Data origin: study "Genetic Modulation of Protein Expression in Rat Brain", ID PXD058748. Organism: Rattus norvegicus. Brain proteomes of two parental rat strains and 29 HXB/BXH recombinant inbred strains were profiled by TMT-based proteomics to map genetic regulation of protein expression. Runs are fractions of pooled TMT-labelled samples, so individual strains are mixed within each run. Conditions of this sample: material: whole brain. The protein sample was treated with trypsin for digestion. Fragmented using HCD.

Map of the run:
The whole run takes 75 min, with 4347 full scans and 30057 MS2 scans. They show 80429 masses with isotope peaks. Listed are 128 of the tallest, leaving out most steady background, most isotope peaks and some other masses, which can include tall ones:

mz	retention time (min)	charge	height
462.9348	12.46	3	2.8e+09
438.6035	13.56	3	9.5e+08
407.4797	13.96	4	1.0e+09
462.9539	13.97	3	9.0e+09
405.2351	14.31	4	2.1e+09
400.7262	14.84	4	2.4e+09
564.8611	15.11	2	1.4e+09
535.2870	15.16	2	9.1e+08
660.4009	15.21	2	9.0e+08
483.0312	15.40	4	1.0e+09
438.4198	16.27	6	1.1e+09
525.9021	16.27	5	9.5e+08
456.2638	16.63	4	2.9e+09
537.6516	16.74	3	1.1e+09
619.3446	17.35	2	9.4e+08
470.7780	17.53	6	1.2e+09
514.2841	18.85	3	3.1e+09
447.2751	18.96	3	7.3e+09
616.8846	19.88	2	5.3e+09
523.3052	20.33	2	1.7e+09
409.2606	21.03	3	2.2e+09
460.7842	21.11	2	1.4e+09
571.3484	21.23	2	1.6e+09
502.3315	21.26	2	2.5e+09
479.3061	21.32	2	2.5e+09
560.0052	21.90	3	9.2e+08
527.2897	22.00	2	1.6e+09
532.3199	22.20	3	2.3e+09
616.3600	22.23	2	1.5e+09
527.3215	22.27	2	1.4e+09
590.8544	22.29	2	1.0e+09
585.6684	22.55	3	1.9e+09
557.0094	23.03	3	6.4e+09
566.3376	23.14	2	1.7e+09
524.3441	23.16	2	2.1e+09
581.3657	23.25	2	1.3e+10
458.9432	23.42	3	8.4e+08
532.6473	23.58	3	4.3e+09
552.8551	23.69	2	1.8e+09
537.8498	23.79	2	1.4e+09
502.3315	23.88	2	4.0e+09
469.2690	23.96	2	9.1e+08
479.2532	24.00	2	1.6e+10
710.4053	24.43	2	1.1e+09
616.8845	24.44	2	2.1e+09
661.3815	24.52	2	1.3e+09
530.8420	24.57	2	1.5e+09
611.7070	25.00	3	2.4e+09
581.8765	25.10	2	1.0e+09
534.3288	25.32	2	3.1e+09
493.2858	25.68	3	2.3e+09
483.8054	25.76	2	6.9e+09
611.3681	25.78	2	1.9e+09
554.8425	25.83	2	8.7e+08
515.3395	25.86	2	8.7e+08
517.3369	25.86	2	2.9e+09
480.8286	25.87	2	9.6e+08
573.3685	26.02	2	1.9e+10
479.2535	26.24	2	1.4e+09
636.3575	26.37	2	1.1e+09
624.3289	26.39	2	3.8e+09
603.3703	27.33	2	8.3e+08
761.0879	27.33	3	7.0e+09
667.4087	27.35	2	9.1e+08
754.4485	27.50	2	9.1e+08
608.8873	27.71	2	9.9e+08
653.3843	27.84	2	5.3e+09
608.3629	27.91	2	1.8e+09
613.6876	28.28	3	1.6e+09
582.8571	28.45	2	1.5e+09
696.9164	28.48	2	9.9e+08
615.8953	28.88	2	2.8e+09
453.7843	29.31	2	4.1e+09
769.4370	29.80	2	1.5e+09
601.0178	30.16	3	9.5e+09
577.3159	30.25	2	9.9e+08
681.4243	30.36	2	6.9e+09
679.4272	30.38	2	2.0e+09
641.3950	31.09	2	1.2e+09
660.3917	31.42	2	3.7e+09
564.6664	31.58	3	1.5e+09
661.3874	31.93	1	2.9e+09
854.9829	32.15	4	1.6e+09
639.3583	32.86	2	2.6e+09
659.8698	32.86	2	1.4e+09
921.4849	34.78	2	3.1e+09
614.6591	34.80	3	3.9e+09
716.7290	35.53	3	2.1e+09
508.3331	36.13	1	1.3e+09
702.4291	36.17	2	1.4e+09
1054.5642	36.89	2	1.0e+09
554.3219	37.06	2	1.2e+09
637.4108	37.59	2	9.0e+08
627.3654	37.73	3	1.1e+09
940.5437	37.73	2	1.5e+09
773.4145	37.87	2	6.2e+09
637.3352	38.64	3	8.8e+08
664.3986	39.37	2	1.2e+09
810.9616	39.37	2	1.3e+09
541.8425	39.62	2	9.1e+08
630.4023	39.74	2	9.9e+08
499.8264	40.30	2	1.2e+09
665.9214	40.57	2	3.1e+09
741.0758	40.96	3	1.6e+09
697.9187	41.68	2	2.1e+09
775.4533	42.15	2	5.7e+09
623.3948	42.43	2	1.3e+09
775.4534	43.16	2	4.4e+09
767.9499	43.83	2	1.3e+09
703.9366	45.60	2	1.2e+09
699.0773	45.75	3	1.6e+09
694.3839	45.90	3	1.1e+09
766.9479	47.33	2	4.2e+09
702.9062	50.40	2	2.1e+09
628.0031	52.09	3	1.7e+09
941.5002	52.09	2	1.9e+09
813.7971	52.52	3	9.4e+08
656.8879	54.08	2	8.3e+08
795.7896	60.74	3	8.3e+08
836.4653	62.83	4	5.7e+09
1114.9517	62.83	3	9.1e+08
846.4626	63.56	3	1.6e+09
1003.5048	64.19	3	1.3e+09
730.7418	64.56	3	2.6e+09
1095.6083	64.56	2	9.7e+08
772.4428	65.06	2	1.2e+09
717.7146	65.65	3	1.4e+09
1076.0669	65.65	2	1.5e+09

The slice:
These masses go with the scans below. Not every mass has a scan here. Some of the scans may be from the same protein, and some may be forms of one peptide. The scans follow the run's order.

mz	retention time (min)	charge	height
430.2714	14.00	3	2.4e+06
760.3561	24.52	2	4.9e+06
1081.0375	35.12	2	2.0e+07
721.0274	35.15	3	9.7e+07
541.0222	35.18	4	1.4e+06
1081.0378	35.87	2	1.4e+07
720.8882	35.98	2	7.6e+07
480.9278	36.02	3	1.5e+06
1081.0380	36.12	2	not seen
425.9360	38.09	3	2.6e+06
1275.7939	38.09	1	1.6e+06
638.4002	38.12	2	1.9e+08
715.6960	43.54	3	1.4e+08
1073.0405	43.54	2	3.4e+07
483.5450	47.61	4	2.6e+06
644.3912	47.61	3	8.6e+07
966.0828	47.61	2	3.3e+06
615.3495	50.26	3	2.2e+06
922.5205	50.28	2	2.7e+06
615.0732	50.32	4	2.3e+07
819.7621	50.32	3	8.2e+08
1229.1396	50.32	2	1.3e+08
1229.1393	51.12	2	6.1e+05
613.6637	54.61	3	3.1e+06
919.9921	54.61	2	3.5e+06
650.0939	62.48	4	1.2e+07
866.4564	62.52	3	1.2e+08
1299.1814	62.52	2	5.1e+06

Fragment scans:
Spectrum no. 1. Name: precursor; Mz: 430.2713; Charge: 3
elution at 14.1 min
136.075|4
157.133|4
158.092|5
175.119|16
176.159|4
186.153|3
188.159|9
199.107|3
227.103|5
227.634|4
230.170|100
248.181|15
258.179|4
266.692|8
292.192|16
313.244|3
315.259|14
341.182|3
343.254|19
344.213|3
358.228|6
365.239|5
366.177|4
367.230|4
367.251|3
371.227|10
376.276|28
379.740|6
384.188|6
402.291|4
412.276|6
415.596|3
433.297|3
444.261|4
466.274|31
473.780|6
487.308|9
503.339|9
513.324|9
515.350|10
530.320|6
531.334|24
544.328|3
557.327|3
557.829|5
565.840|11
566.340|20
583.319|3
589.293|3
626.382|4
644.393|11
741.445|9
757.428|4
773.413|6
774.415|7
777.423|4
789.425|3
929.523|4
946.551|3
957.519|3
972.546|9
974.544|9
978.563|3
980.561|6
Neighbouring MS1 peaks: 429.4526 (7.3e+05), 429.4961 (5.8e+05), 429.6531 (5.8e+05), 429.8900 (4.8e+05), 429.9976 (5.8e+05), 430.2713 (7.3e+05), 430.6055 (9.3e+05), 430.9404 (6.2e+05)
Annotation: y1 at 376.276, y2^2+ at 266.692, y4^2+ at 379.740, y6 at 946.551, y6^2+ at 473.780, b1 at 343.254, b3 at 531.334, b5 at 757.428, y2-NH3 at 515.350, y2-NH3^2+ at 258.179, y3-NH3 at 644.393, y4-NH3 at 741.445, y4-NH3^2+ at 371.227, y6-NH3 at 929.523, b2-H2O at 412.276, b3-H2O at 513.324, a1 at 315.259, a2 at 402.291, a3 at 503.339, cleaved tag at 230.170
Best candidate: [+229.1629]-ISTPERK[+229.1629]
ID confidence: good
Protein: a variant or close relative of Microtubule-associated protein 2 (Map2, P15146)

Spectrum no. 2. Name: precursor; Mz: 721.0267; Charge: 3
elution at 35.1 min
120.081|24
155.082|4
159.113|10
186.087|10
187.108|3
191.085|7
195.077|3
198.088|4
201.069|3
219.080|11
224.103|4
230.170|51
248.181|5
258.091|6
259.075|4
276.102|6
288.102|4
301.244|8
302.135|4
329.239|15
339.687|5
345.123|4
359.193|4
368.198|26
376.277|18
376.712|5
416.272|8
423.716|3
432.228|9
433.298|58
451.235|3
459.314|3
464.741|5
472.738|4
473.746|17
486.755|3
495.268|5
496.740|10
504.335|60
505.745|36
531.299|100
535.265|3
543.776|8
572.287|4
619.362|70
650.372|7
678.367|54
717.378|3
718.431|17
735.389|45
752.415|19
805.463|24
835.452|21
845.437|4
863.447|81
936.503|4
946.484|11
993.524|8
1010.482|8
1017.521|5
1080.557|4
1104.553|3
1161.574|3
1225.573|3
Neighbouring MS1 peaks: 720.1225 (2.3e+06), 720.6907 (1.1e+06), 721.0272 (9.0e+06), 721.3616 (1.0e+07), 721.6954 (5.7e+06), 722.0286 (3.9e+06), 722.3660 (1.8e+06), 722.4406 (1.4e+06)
Annotation: y1 at 376.277, y2 at 433.298, y3 at 504.335, y4 at 619.362, y5 at 718.431, y6 at 805.463, y7 at 936.503, y8 at 993.524, y9 at 1080.557, b1 at 329.239, b2 at 416.272, b3 at 531.299, b4 at 678.367, b5 at 735.389, b6 at 863.447, b7 at 1010.482, b10 at 1225.573, b5-H2O at 717.378, b6-H2O at 845.437, b7-CH4SO at 946.484, b8-CH4SO at 1017.521, b9-CH4SO at 1104.553, b10-CH4SO at 1161.574, a1 at 301.244, a4 at 650.372, a6 at 835.452, internal-SV-CO at 159.113, internal-GQ at 186.087, internal-SV at 187.108, internal-M[+15.9949]A-CO at 191.085, internal-M[+15.9949]A at 219.080, internal-QM[+15.9949] at 276.102, internal-SVD at 302.135, imm(F) at 120.081, cleaved tag at 230.170
Best candidate: [+229.1629]-VSDFGQM[+15.9949]ASGMSVDAGK[+229.1629]
ID confidence: firm
Protein: Microtubule-associated protein 2 (Map2, P15146)

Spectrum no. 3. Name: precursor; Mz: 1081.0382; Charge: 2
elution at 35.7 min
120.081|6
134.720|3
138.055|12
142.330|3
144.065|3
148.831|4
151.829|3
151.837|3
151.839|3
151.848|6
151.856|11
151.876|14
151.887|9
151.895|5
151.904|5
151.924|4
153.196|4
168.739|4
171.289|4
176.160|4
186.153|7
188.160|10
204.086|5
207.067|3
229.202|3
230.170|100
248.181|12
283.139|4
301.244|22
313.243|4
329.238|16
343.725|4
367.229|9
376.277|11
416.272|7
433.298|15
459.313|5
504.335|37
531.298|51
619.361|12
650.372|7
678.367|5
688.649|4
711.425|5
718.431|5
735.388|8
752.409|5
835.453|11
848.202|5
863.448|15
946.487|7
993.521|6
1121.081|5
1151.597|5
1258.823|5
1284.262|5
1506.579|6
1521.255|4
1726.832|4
Same neutral mass as scan 2, at another charge. Shared peaks include scan 2's b5, b6, y1, y2, y3, y4, y5 and y8.
Annotation: y1 at 376.277, y2 at 433.298, y3 at 504.335, y4 at 619.361, y5 at 718.431, y8 at 993.521, y10 at 1151.597, b1 at 329.238, b2 at 416.272, b3 at 531.298, b4 at 678.367, b5 at 735.388, b6 at 863.448, b7-CH4SO at 946.487, a1 at 301.244, a4 at 650.372, a6 at 835.453, imm(F) at 120.081, cleaved tag at 230.170
Best candidate: [+229.1629]-VSDFGQM[+15.9949]ASGMSVDAGK[+229.1629]
ID confidence: firm
Protein: Microtubule-associated protein 2 (Map2, P15146)

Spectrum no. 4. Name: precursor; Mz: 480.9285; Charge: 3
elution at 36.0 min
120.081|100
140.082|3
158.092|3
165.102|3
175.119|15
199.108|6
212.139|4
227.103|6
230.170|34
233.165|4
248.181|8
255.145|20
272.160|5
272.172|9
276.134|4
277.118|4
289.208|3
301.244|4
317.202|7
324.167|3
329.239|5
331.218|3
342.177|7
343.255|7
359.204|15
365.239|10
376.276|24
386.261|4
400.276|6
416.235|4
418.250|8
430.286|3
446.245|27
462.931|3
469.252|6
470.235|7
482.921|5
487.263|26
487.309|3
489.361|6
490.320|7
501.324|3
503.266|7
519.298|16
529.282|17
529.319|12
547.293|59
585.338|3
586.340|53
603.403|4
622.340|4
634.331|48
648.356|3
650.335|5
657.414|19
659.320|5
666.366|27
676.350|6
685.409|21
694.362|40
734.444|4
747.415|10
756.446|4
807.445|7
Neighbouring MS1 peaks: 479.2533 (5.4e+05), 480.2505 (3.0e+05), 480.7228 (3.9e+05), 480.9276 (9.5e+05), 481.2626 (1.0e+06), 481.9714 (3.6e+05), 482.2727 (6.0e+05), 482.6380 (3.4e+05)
Annotation: y1 at 175.119, y2 at 272.172, y3 at 359.204, y4 at 487.263, y5 at 634.331, y6 at 747.415, b1 at 317.202, b2 at 446.245, b3 at 547.293, b4 at 694.362, b5 at 807.445, y1-NH3 at 158.092, y2-NH3 at 255.145, y3-NH3 at 342.177, y4-H2O at 469.252, y4-NH3 at 470.235, b3-H2O at 529.282, b4-H2O at 676.350, a1 at 289.208, a2 at 418.250, a3 at 519.298, a4 at 666.366, internal-FQ at 276.134, imm(F) at 120.081, cleaved tag at 230.170
Best candidate: [+229.1629]-SETFIFQSPR
ID confidence: firm
Protein: AP complex subunit sigma (Ap3s1, B2RZ62)

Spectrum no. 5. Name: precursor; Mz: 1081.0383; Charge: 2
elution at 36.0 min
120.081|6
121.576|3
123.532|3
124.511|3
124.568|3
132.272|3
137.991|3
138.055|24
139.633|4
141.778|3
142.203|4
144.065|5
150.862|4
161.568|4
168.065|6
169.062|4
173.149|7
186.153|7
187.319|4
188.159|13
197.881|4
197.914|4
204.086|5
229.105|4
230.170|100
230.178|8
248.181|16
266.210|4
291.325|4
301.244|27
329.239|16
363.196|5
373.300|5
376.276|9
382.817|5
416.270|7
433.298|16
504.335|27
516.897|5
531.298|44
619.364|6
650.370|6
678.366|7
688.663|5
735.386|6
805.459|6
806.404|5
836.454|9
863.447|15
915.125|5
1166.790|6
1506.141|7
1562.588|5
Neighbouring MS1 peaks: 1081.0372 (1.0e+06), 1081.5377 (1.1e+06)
The same precursor as scan 3 and at about the same time. Recurring here: that scan's b3, b4, b5, b6, y1, y2, y3 and y4.
Annotation: y1 at 376.276, y2 at 433.298, y3 at 504.335, y4 at 619.364, y6 at 805.459, b1 at 329.239, b2 at 416.270, b3 at 531.298, b4 at 678.366, b5 at 735.386, b6 at 863.447, a1 at 301.244, a4 at 650.370, imm(F) at 120.081, cleaved tag at 230.170
Best candidate: [+229.1629]-VSDFGQM[+15.9949]ASGMSVDAGK[+229.1629]
ID confidence: fair
Alternatives: [+229.1629]-VSDFGQMASGM[+15.9949]SVDAGK[+229.1629], speculative
The site of the modification is ambiguous.
Protein: Microtubule-associated protein 2 (Map2, P15146)

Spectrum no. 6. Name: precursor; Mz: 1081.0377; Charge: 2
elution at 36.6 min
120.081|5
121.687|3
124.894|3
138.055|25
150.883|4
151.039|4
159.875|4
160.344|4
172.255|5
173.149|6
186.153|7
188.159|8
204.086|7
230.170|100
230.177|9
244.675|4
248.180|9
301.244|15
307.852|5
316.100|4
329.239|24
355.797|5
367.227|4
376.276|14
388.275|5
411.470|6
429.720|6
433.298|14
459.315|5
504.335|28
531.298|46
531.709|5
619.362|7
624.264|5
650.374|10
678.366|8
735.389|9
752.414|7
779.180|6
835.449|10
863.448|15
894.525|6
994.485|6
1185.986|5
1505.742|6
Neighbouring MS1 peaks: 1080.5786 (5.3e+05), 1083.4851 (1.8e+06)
Same precursor as scan 3. A modification may sit on another residue here, which would move the fragments between the two sites. Recurring here: scan 3's b3, b4, b5, b6, y1, y2, y3 and y4.
Annotation: y1 at 376.276, y2 at 433.298, y3 at 504.335, y4 at 619.362, b1 at 329.239, b3 at 531.298, b4 at 678.366, b5 at 735.389, b6 at 863.448, b7 at 994.485, a1 at 301.244, a2 at 388.275, a4 at 650.374, a6 at 835.449, imm(F) at 120.081, cleaved tag at 230.170
Best candidate: [+229.1629]-VSDFGQMASGM[+15.9949]SVDAGK[+229.1629]
ID confidence: good
Alternatives: [+229.1629]-VSDFGQM[+15.9949]ASGMSVDAGK[+229.1629], speculative
The site of the modification is ambiguous.
Protein: Microtubule-associated protein 2 (Map2, P15146)

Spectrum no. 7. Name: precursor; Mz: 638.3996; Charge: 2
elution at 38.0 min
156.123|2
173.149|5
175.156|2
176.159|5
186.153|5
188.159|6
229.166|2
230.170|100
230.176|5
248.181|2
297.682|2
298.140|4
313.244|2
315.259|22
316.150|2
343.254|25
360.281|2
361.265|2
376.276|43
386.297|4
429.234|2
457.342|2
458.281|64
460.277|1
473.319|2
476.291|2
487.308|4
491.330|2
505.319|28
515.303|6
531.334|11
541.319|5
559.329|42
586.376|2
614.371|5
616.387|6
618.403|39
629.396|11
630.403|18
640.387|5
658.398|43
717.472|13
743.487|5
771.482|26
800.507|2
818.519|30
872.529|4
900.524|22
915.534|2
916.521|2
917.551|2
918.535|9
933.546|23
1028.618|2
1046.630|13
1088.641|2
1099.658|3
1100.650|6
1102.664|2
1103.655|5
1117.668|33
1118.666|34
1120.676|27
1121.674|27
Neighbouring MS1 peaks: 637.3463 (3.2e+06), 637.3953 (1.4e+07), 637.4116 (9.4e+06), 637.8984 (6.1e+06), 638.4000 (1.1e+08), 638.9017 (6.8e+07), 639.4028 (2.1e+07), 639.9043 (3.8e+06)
Annotation: y1 at 376.276, y2 at 505.319, y3 at 618.403, y4 at 717.472, y5 at 818.519, y6 at 933.546, b1 at 343.254, b2 at 458.281, b3 at 559.329, b4 at 658.398, b5 at 771.482, b6 at 900.524, y2-H2O at 487.308, y5-H2O at 800.507, y6-H2O at 915.534, y6-NH3 at 916.521, b3-H2O at 541.319, b4-H2O at 640.387, a1 at 315.259, a3 at 531.334, a4 at 630.403, a5 at 743.487, a6 at 872.529, precursor-H2O^2+ at 629.396, internal-DTV-H2O at 298.140, internal-DTV at 316.150, internal-DTVL at 429.234, cleaved tag at 230.170
Best candidate: [+229.1629]-LDTVLEK[+229.1629]
ID confidence: firm
Protein: Microtubule-associated protein 2 (Map2, P15146)

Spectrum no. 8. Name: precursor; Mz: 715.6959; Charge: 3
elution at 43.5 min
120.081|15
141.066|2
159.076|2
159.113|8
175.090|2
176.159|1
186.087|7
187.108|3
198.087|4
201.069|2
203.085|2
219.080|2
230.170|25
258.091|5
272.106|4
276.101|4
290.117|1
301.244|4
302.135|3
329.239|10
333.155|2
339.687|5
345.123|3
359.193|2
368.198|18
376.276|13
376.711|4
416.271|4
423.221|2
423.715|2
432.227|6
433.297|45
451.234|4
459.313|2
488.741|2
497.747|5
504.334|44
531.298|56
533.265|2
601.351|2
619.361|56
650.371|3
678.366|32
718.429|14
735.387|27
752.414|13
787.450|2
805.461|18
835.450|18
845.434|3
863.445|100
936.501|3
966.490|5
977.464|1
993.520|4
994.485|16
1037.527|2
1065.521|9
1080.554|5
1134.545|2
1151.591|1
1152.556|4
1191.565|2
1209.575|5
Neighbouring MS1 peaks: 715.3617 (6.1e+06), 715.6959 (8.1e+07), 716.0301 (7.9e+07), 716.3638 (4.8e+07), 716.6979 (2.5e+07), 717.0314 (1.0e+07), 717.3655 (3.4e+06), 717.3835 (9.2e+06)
Against scan 2, this peptide measures about 15.99 Da lighter. The peaks in common include scan 2's y2, y3, y4, y5, y6, y7, y8 and y9. Shifted by that mass: that scan's b7 to 994.485, b10 to 1209.575.
Annotation: y1 at 376.276, y2 at 433.297, y3 at 504.334, y4 at 619.361, y5 at 718.429, y6 at 805.461, y7 at 936.501, y8 at 993.520, y9 at 1080.554, y10 at 1151.591, b1 at 329.239, b2 at 416.271, b3 at 531.298, b4 at 678.366, b5 at 735.387, b6 at 863.445, b7 at 994.485, b8 at 1065.521, b9 at 1152.556, b10 at 1209.575, y4-H2O at 601.351, y6-H2O at 787.450, b6-H2O at 845.434, b7-NH3 at 977.464, b9-H2O at 1134.545, b10-H2O at 1191.565, a1 at 301.244, a4 at 650.371, a6 at 835.450, a7 at 966.490, a8 at 1037.527, internal-AS-H2O at 141.066, internal-AS at 159.076, internal-SV-CO at 159.113, internal-MA-CO at 175.090, internal-GQ at 186.087, internal-SV at 187.108, internal-MS-H2O at 201.069, internal-MA at 203.085, internal-MS at 219.080, internal-SGM-H2O at 258.091, internal-MAS-H2O at 272.106, internal-SGM at 276.101, internal-MAS at 290.117, internal-SVD at 302.135, internal-FGQ at 333.155, imm(F) at 120.081, cleaved tag at 230.170
Best candidate: [+229.1629]-VSDFGQMASGMSVDAGK[+229.1629]
ID confidence: firm
Protein: Microtubule-associated protein 2 (Map2, P15146)

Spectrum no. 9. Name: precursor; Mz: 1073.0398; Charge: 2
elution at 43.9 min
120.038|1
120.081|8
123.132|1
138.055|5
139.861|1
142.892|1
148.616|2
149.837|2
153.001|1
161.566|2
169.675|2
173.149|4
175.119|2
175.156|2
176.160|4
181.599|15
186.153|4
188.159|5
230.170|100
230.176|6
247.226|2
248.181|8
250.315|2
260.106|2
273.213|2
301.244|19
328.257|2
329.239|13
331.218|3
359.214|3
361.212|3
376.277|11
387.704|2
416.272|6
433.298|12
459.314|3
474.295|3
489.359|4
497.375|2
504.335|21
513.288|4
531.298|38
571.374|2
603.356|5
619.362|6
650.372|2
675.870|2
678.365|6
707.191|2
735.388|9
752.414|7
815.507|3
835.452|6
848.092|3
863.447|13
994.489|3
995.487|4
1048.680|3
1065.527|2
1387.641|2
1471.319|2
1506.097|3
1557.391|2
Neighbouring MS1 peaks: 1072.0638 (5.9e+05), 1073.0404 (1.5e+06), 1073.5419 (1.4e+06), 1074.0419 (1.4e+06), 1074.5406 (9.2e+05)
Same neutral mass as scan 8, in a different charge state and at about the same time. Shared peaks include scan 8's b5, b6, b7, b8, y1, y2, y3 and y4.
Annotation: y1 at 376.277, y2 at 433.298, y3 at 504.335, y4 at 619.362, b1 at 329.239, b2 at 416.272, b3 at 531.298, b4 at 678.365, b5 at 735.388, b6 at 863.447, b7 at 994.489, b8 at 1065.527, b3-H2O at 513.288, a1 at 301.244, a4 at 650.372, a6 at 835.452, internal-QM at 260.106, imm(F) at 120.081, cleaved tag at 230.170
Best candidate: [+229.1629]-VSDFGQMASGMSVDAGK[+229.1629]
ID confidence: firm
Protein: Microtubule-associated protein 2 (Map2, P15146)

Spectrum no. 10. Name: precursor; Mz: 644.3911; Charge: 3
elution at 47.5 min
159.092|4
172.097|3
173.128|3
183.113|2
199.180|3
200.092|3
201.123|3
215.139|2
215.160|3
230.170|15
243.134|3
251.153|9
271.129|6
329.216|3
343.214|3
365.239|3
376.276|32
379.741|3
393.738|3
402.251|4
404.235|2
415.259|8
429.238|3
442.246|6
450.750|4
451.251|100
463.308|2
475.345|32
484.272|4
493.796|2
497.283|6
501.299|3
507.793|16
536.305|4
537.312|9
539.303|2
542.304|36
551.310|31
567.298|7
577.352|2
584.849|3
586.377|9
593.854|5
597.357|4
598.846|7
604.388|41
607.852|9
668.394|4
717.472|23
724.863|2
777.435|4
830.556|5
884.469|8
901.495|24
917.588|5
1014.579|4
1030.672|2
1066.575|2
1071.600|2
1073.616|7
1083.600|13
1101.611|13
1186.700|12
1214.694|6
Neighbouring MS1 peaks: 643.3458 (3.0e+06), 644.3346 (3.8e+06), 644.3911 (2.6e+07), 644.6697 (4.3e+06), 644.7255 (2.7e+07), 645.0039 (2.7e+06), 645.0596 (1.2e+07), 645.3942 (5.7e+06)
Annotation: y1 at 376.276, y2 at 475.345, y3 at 604.388, y4 at 717.472, y5 at 830.556, y6 at 917.588, y7 at 1030.672, b2 at 501.299, b2^2+ at 251.153, b4^2+ at 343.214, b5^2+ at 393.738, b6 at 901.495, b6^2+ at 451.251, b7 at 1014.579, b7^2+ at 507.793, b8 at 1101.611, b8^2+ at 551.310, b9 at 1214.694, b9^2+ at 607.852, y3-H2O at 586.377, b2-NH3 at 484.272, b3-NH3 at 597.357, b4-NH3 at 668.394, b6-NH3 at 884.469, b6-H2O^2+ at 442.246, b8-H2O at 1083.600, b8-H2O^2+ at 542.304, b9-H2O^2+ at 598.846, a8 at 1073.616, a9 at 1186.700, internal-LS-CO at 173.128, internal-LS-H2O at 183.113, internal-LS at 201.123, internal-IE-CO at 215.139, internal-IE at 243.134, internal-DLSL at 429.238, cleaved tag at 230.170
Best candidate: [+229.1629]-RDLATDLSLIEVK[+229.1629]
ID confidence: firm
Protein: Microtubule-associated protein 2 (Map2, P15146)

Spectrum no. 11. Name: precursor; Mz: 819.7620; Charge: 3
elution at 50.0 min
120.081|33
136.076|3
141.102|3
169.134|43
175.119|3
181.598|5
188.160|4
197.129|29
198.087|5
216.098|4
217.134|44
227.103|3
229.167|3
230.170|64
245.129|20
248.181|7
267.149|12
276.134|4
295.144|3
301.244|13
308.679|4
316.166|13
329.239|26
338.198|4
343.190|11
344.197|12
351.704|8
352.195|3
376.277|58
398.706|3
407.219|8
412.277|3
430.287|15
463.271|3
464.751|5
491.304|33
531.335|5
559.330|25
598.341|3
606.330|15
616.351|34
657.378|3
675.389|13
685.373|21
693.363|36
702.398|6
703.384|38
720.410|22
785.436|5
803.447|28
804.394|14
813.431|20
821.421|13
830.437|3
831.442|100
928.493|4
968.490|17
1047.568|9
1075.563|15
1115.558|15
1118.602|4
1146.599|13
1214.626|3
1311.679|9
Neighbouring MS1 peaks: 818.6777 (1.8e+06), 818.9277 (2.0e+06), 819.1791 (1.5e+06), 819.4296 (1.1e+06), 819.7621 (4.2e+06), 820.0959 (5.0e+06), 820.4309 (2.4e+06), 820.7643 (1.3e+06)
Annotation: y1 at 376.277, y2 at 491.304, y3 at 606.330, y4 at 693.363, y5 at 821.421, y6 at 968.490, y7 at 1115.558, y8 at 1214.626, y9 at 1311.679, b1 at 329.239, b2 at 430.287, b3 at 559.330, b4 at 616.351, b5 at 703.384, b6 at 831.442, b7 at 928.493, b8 at 1075.563, b9 at 1146.599, y5-NH3 at 804.394, b2-H2O at 412.277, b4-H2O at 598.341, b5-H2O at 685.373, b6-H2O at 813.431, a1 at 301.244, a3 at 531.335, a5 at 675.389, a6 at 803.447, a8 at 1047.568, a9 at 1118.602, internal-PV-CO at 169.134, internal-PV at 197.129, internal-SQ-H2O at 198.087, internal-SQ at 216.098, internal-PF-CO at 217.134, internal-PF at 245.129, internal-FF-CO at 267.149, internal-FQ at 276.134, internal-FF at 295.144, internal-PFA at 316.166, internal-PVF at 344.197, imm(F) at 120.081, cleaved tag at 230.170
Best candidate: [+229.1629]-VTEGSQPFAPVFFQSDDK[+229.1629]
ID confidence: firm
Protein: Microtubule-associated protein 2 (Map2, P15146)

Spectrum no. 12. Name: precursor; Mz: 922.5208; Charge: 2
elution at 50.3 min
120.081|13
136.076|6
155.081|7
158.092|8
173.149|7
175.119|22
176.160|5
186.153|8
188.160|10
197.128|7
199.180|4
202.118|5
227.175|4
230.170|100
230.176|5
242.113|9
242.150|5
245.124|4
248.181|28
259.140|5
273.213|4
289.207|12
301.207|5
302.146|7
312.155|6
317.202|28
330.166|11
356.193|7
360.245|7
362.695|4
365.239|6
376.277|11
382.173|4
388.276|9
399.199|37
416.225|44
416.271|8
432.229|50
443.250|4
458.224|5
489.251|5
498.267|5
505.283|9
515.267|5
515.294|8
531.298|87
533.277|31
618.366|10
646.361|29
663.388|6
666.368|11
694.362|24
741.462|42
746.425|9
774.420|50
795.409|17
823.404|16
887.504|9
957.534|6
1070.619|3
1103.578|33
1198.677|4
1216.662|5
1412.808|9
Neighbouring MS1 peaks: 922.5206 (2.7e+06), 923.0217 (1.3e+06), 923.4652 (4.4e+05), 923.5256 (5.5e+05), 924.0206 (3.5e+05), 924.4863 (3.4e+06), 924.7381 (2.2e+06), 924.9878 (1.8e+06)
Annotation: y1 at 175.119, y4 at 416.225, y5 at 515.294, y7 at 741.462, y9 at 957.534, y10 at 1070.619, y11 at 1198.677, y13 at 1412.808, b1 at 317.202, b2 at 432.229, b3 at 533.277, b4 at 646.361, b5 at 774.420, b6 at 887.504, b8 at 1103.578, b9 at 1216.662, y1-NH3 at 158.092, y2-NH3 at 245.124, y3-NH3 at 302.146, y4-NH3 at 399.199, y5-NH3 at 498.267, b3-H2O at 515.267, a1 at 289.207, a3 at 505.283, a4 at 618.366, a5 at 746.425, internal-PG at 155.081, internal-VP at 197.128, internal-LL-CO at 199.180, internal-LL at 227.175, internal-PGS at 242.113, internal-LQ at 242.150, internal-DTL-H2O at 312.155, internal-DTL at 330.166, internal-ITDL at 443.250, internal-DTLQ at 458.224, cleaved tag at 230.170
Best candidate: [+229.1629]-SDTLQITDLLVPGSR
ID confidence: firm
Protein: Microtubule-associated protein 2 (Map2, P15146)

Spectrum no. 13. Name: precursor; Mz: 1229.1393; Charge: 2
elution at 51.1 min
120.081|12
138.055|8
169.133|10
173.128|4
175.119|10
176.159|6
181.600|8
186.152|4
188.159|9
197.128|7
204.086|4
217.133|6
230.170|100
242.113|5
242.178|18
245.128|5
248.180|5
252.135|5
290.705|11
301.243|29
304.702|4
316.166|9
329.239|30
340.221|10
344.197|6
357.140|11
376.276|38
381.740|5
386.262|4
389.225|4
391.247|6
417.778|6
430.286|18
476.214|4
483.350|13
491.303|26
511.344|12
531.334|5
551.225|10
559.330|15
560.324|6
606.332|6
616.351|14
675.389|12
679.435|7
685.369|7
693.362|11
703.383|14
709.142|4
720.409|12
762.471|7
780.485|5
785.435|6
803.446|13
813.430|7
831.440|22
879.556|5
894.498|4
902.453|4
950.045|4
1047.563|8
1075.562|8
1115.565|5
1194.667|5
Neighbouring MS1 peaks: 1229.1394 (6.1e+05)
The same neutral mass as scan 11, in a different charge state. Shared peaks include scan 11's b5, b6, b8, y1, y2, y3, y4 and y7.
Annotation: y1 at 376.276, y2 at 491.303, y3 at 606.332, y4 at 693.362, y7 at 1115.565, b1 at 329.239, b2 at 430.286, b3 at 559.330, b4 at 616.351, b5 at 703.383, b6 at 831.440, b8 at 1075.562, b5-H2O at 685.369, b6-H2O at 813.430, a1 at 301.243, a3 at 531.334, a5 at 675.389, a6 at 803.446, a8 at 1047.563, internal-PFA at 316.166, internal-PVF at 344.197, imm(F) at 120.081, cleaved tag at 230.170
Best candidate: [+229.1629]-VTEGSQPFAPVFFQSDDK[+229.1629]
ID confidence: firm
Protein: Microtubule-associated protein 2 (Map2, P15146)

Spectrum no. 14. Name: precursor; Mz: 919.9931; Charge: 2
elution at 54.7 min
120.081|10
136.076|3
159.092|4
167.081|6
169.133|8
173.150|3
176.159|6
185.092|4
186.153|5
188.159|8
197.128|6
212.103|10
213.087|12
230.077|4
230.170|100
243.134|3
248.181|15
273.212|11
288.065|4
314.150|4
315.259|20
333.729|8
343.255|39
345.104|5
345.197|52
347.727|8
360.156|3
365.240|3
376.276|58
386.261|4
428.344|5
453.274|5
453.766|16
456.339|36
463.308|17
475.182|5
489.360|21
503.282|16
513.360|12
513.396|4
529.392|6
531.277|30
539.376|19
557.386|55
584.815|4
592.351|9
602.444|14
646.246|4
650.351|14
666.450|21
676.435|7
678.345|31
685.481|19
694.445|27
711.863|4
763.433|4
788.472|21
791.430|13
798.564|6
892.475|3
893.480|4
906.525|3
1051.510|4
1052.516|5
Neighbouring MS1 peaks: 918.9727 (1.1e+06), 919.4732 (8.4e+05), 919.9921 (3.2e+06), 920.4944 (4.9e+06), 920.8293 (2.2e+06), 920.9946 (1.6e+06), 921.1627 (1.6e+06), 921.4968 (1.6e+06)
Annotation: y1 at 376.276, y2 at 463.308, y3 at 592.351, y5 at 788.472, b1 at 345.197, b2 at 531.277, b3 at 678.345, b4 at 791.430, b6 at 1051.510, a2 at 503.282, a3 at 650.351, a4 at 763.433, imm(F) at 120.081, imm(W) at 159.092, cleaved tag at 230.170, b6 isotope at 1052.516
Best candidate: [+229.1629]-DWFIEMPVESK[+229.1629]
ID confidence: firm
Protein: Microtubule-associated protein 2 (Map2, P15146)

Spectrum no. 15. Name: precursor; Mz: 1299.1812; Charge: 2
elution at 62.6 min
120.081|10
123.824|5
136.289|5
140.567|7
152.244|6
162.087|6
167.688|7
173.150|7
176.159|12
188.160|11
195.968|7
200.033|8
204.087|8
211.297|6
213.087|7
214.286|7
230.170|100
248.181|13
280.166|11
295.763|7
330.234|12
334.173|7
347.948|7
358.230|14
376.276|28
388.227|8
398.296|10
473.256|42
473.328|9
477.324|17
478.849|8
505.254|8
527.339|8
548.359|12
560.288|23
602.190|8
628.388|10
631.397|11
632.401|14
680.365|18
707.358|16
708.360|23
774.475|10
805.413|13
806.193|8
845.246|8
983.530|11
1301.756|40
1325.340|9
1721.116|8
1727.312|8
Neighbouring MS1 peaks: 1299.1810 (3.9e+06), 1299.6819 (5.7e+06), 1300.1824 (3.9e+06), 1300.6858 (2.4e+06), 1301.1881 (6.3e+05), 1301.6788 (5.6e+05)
Annotation: y1 at 376.276, y2 at 477.324, y3 at 548.359, b1 at 358.230, b2 at 473.256, b3 at 560.288, b4 at 707.358, y4-CH4SO at 631.397, a1 at 330.234, imm(F) at 120.081, cleaved tag at 230.170
Best candidate: [+229.1629]-QDSFPISLEQAVTDAAM[+15.9949]ATK[+229.1629]
ID confidence: good
Protein: Microtubule-associated protein 2 (Map2, P15146)

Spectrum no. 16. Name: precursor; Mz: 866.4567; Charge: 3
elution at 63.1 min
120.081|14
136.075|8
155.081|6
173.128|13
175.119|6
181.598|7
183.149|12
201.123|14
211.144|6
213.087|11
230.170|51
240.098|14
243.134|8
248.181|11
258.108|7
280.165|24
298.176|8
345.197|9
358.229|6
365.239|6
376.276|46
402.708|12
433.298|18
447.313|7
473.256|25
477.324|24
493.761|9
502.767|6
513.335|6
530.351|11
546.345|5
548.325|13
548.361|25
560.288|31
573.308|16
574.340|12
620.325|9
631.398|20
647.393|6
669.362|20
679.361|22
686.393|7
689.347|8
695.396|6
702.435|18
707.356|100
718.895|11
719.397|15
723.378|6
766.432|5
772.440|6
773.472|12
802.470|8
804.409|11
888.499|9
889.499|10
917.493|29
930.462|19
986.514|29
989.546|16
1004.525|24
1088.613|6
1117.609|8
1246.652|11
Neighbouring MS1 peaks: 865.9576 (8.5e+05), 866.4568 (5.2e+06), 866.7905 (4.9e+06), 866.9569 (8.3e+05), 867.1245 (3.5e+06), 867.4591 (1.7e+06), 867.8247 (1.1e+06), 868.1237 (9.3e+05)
Same neutral mass as scan 15, in a different charge state. Recurring here: scan 15's b1, b2, b3, b4, y1, y2 and y3.
Annotation: y1 at 376.276, y2 at 477.324, y3 at 548.361, y4 at 695.396, y5 at 766.432, b1 at 358.229, b2 at 473.256, b3 at 560.288, b4 at 707.356, b5 at 804.409, b6 at 917.493, b7 at 1004.525, b8 at 1117.609, b9 at 1246.652, y3-H2O at 530.351, y4-CH4SO at 631.398, y5-CH4SO at 702.435, y6-CH4SO at 773.472, y7-CH4SO at 888.499, y8-CH4SO at 989.546, y9-CH4SO at 1088.613, b4-H2O at 689.347, b7-H2O at 986.514, a4 at 679.361, a6 at 889.499, internal-IS-CO at 173.128, internal-PI-CO at 183.149, internal-IS at 201.123, internal-PI at 211.144, internal-EQ-H2O at 240.098, internal-LE at 243.134, internal-EQ at 258.108, internal-PIS-H2O at 280.165, internal-PIS at 298.176, imm(F) at 120.081, cleaved tag at 230.170
Best candidate: [+229.1629]-QDSFPISLEQAVTDAAM[+15.9949]ATK[+229.1629]
ID confidence: firm
Protein: Microtubule-associated protein 2 (Map2, P15146)

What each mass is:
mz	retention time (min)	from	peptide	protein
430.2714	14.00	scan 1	[+229.1629]-ISTPERK[+229.1629]	a variant or close relative of Map2
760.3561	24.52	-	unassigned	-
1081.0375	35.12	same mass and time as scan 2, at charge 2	[+229.1629]-VSDFGQM[+15.9949]ASGMSVDAGK[+229.1629]	Map2
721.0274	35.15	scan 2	[+229.1629]-VSDFGQM[+15.9949]ASGMSVDAGK[+229.1629]	Map2
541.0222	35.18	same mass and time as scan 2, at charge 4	[+229.1629]-VSDFGQM[+15.9949]ASGMSVDAGK[+229.1629]	Map2
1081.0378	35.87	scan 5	[+229.1629]-VSDFGQM[+15.9949]ASGMSVDAGK[+229.1629] (site uncertain)	Map2
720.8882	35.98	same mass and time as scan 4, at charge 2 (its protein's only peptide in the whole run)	[+229.1629]-SETFIFQSPR	Ap3s1 (rests on one peptide)
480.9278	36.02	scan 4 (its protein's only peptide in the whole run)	[+229.1629]-SETFIFQSPR	Ap3s1 (rests on one peptide)
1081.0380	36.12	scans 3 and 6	[+229.1629]-VSDFGQM[+15.9949]ASGMSVDAGK[+229.1629]	Map2
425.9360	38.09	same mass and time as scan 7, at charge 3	[+229.1629]-LDTVLEK[+229.1629]	Map2
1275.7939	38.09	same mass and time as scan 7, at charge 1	[+229.1629]-LDTVLEK[+229.1629]	Map2
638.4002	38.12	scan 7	[+229.1629]-LDTVLEK[+229.1629]	Map2
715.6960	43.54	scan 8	[+229.1629]-VSDFGQMASGMSVDAGK[+229.1629]	Map2
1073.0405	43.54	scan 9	[+229.1629]-VSDFGQMASGMSVDAGK[+229.1629]	Map2
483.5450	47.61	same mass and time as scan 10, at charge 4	[+229.1629]-RDLATDLSLIEVK[+229.1629]	Map2
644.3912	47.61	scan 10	[+229.1629]-RDLATDLSLIEVK[+229.1629]	Map2
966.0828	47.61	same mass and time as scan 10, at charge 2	[+229.1629]-RDLATDLSLIEVK[+229.1629]	Map2
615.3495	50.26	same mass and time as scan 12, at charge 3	[+229.1629]-SDTLQITDLLVPGSR	Map2
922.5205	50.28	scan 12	[+229.1629]-SDTLQITDLLVPGSR	Map2
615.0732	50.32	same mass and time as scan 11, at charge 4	[+229.1629]-VTEGSQPFAPVFFQSDDK[+229.1629]	Map2
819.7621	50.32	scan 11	[+229.1629]-VTEGSQPFAPVFFQSDDK[+229.1629]	Map2
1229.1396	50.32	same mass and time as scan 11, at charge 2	[+229.1629]-VTEGSQPFAPVFFQSDDK[+229.1629]	Map2
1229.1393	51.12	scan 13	[+229.1629]-VTEGSQPFAPVFFQSDDK[+229.1629]	Map2
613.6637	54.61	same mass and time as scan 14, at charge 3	[+229.1629]-DWFIEMPVESK[+229.1629]	Map2
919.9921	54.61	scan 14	[+229.1629]-DWFIEMPVESK[+229.1629]	Map2
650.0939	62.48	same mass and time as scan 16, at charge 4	[+229.1629]-QDSFPISLEQAVTDAAM[+15.9949]ATK[+229.1629]	Map2
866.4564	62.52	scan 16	[+229.1629]-QDSFPISLEQAVTDAAM[+15.9949]ATK[+229.1629]	Map2
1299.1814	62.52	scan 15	[+229.1629]-QDSFPISLEQAVTDAAM[+15.9949]ATK[+229.1629]	Map2

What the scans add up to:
- Scans 1, 2, 3, 5, 6, 7, 8, 9, 10, 11, 12, 13, 14, 15 and 16: 8 peptides of Microtubule-associated protein 2 (Map2, P15146) or of its close relatives.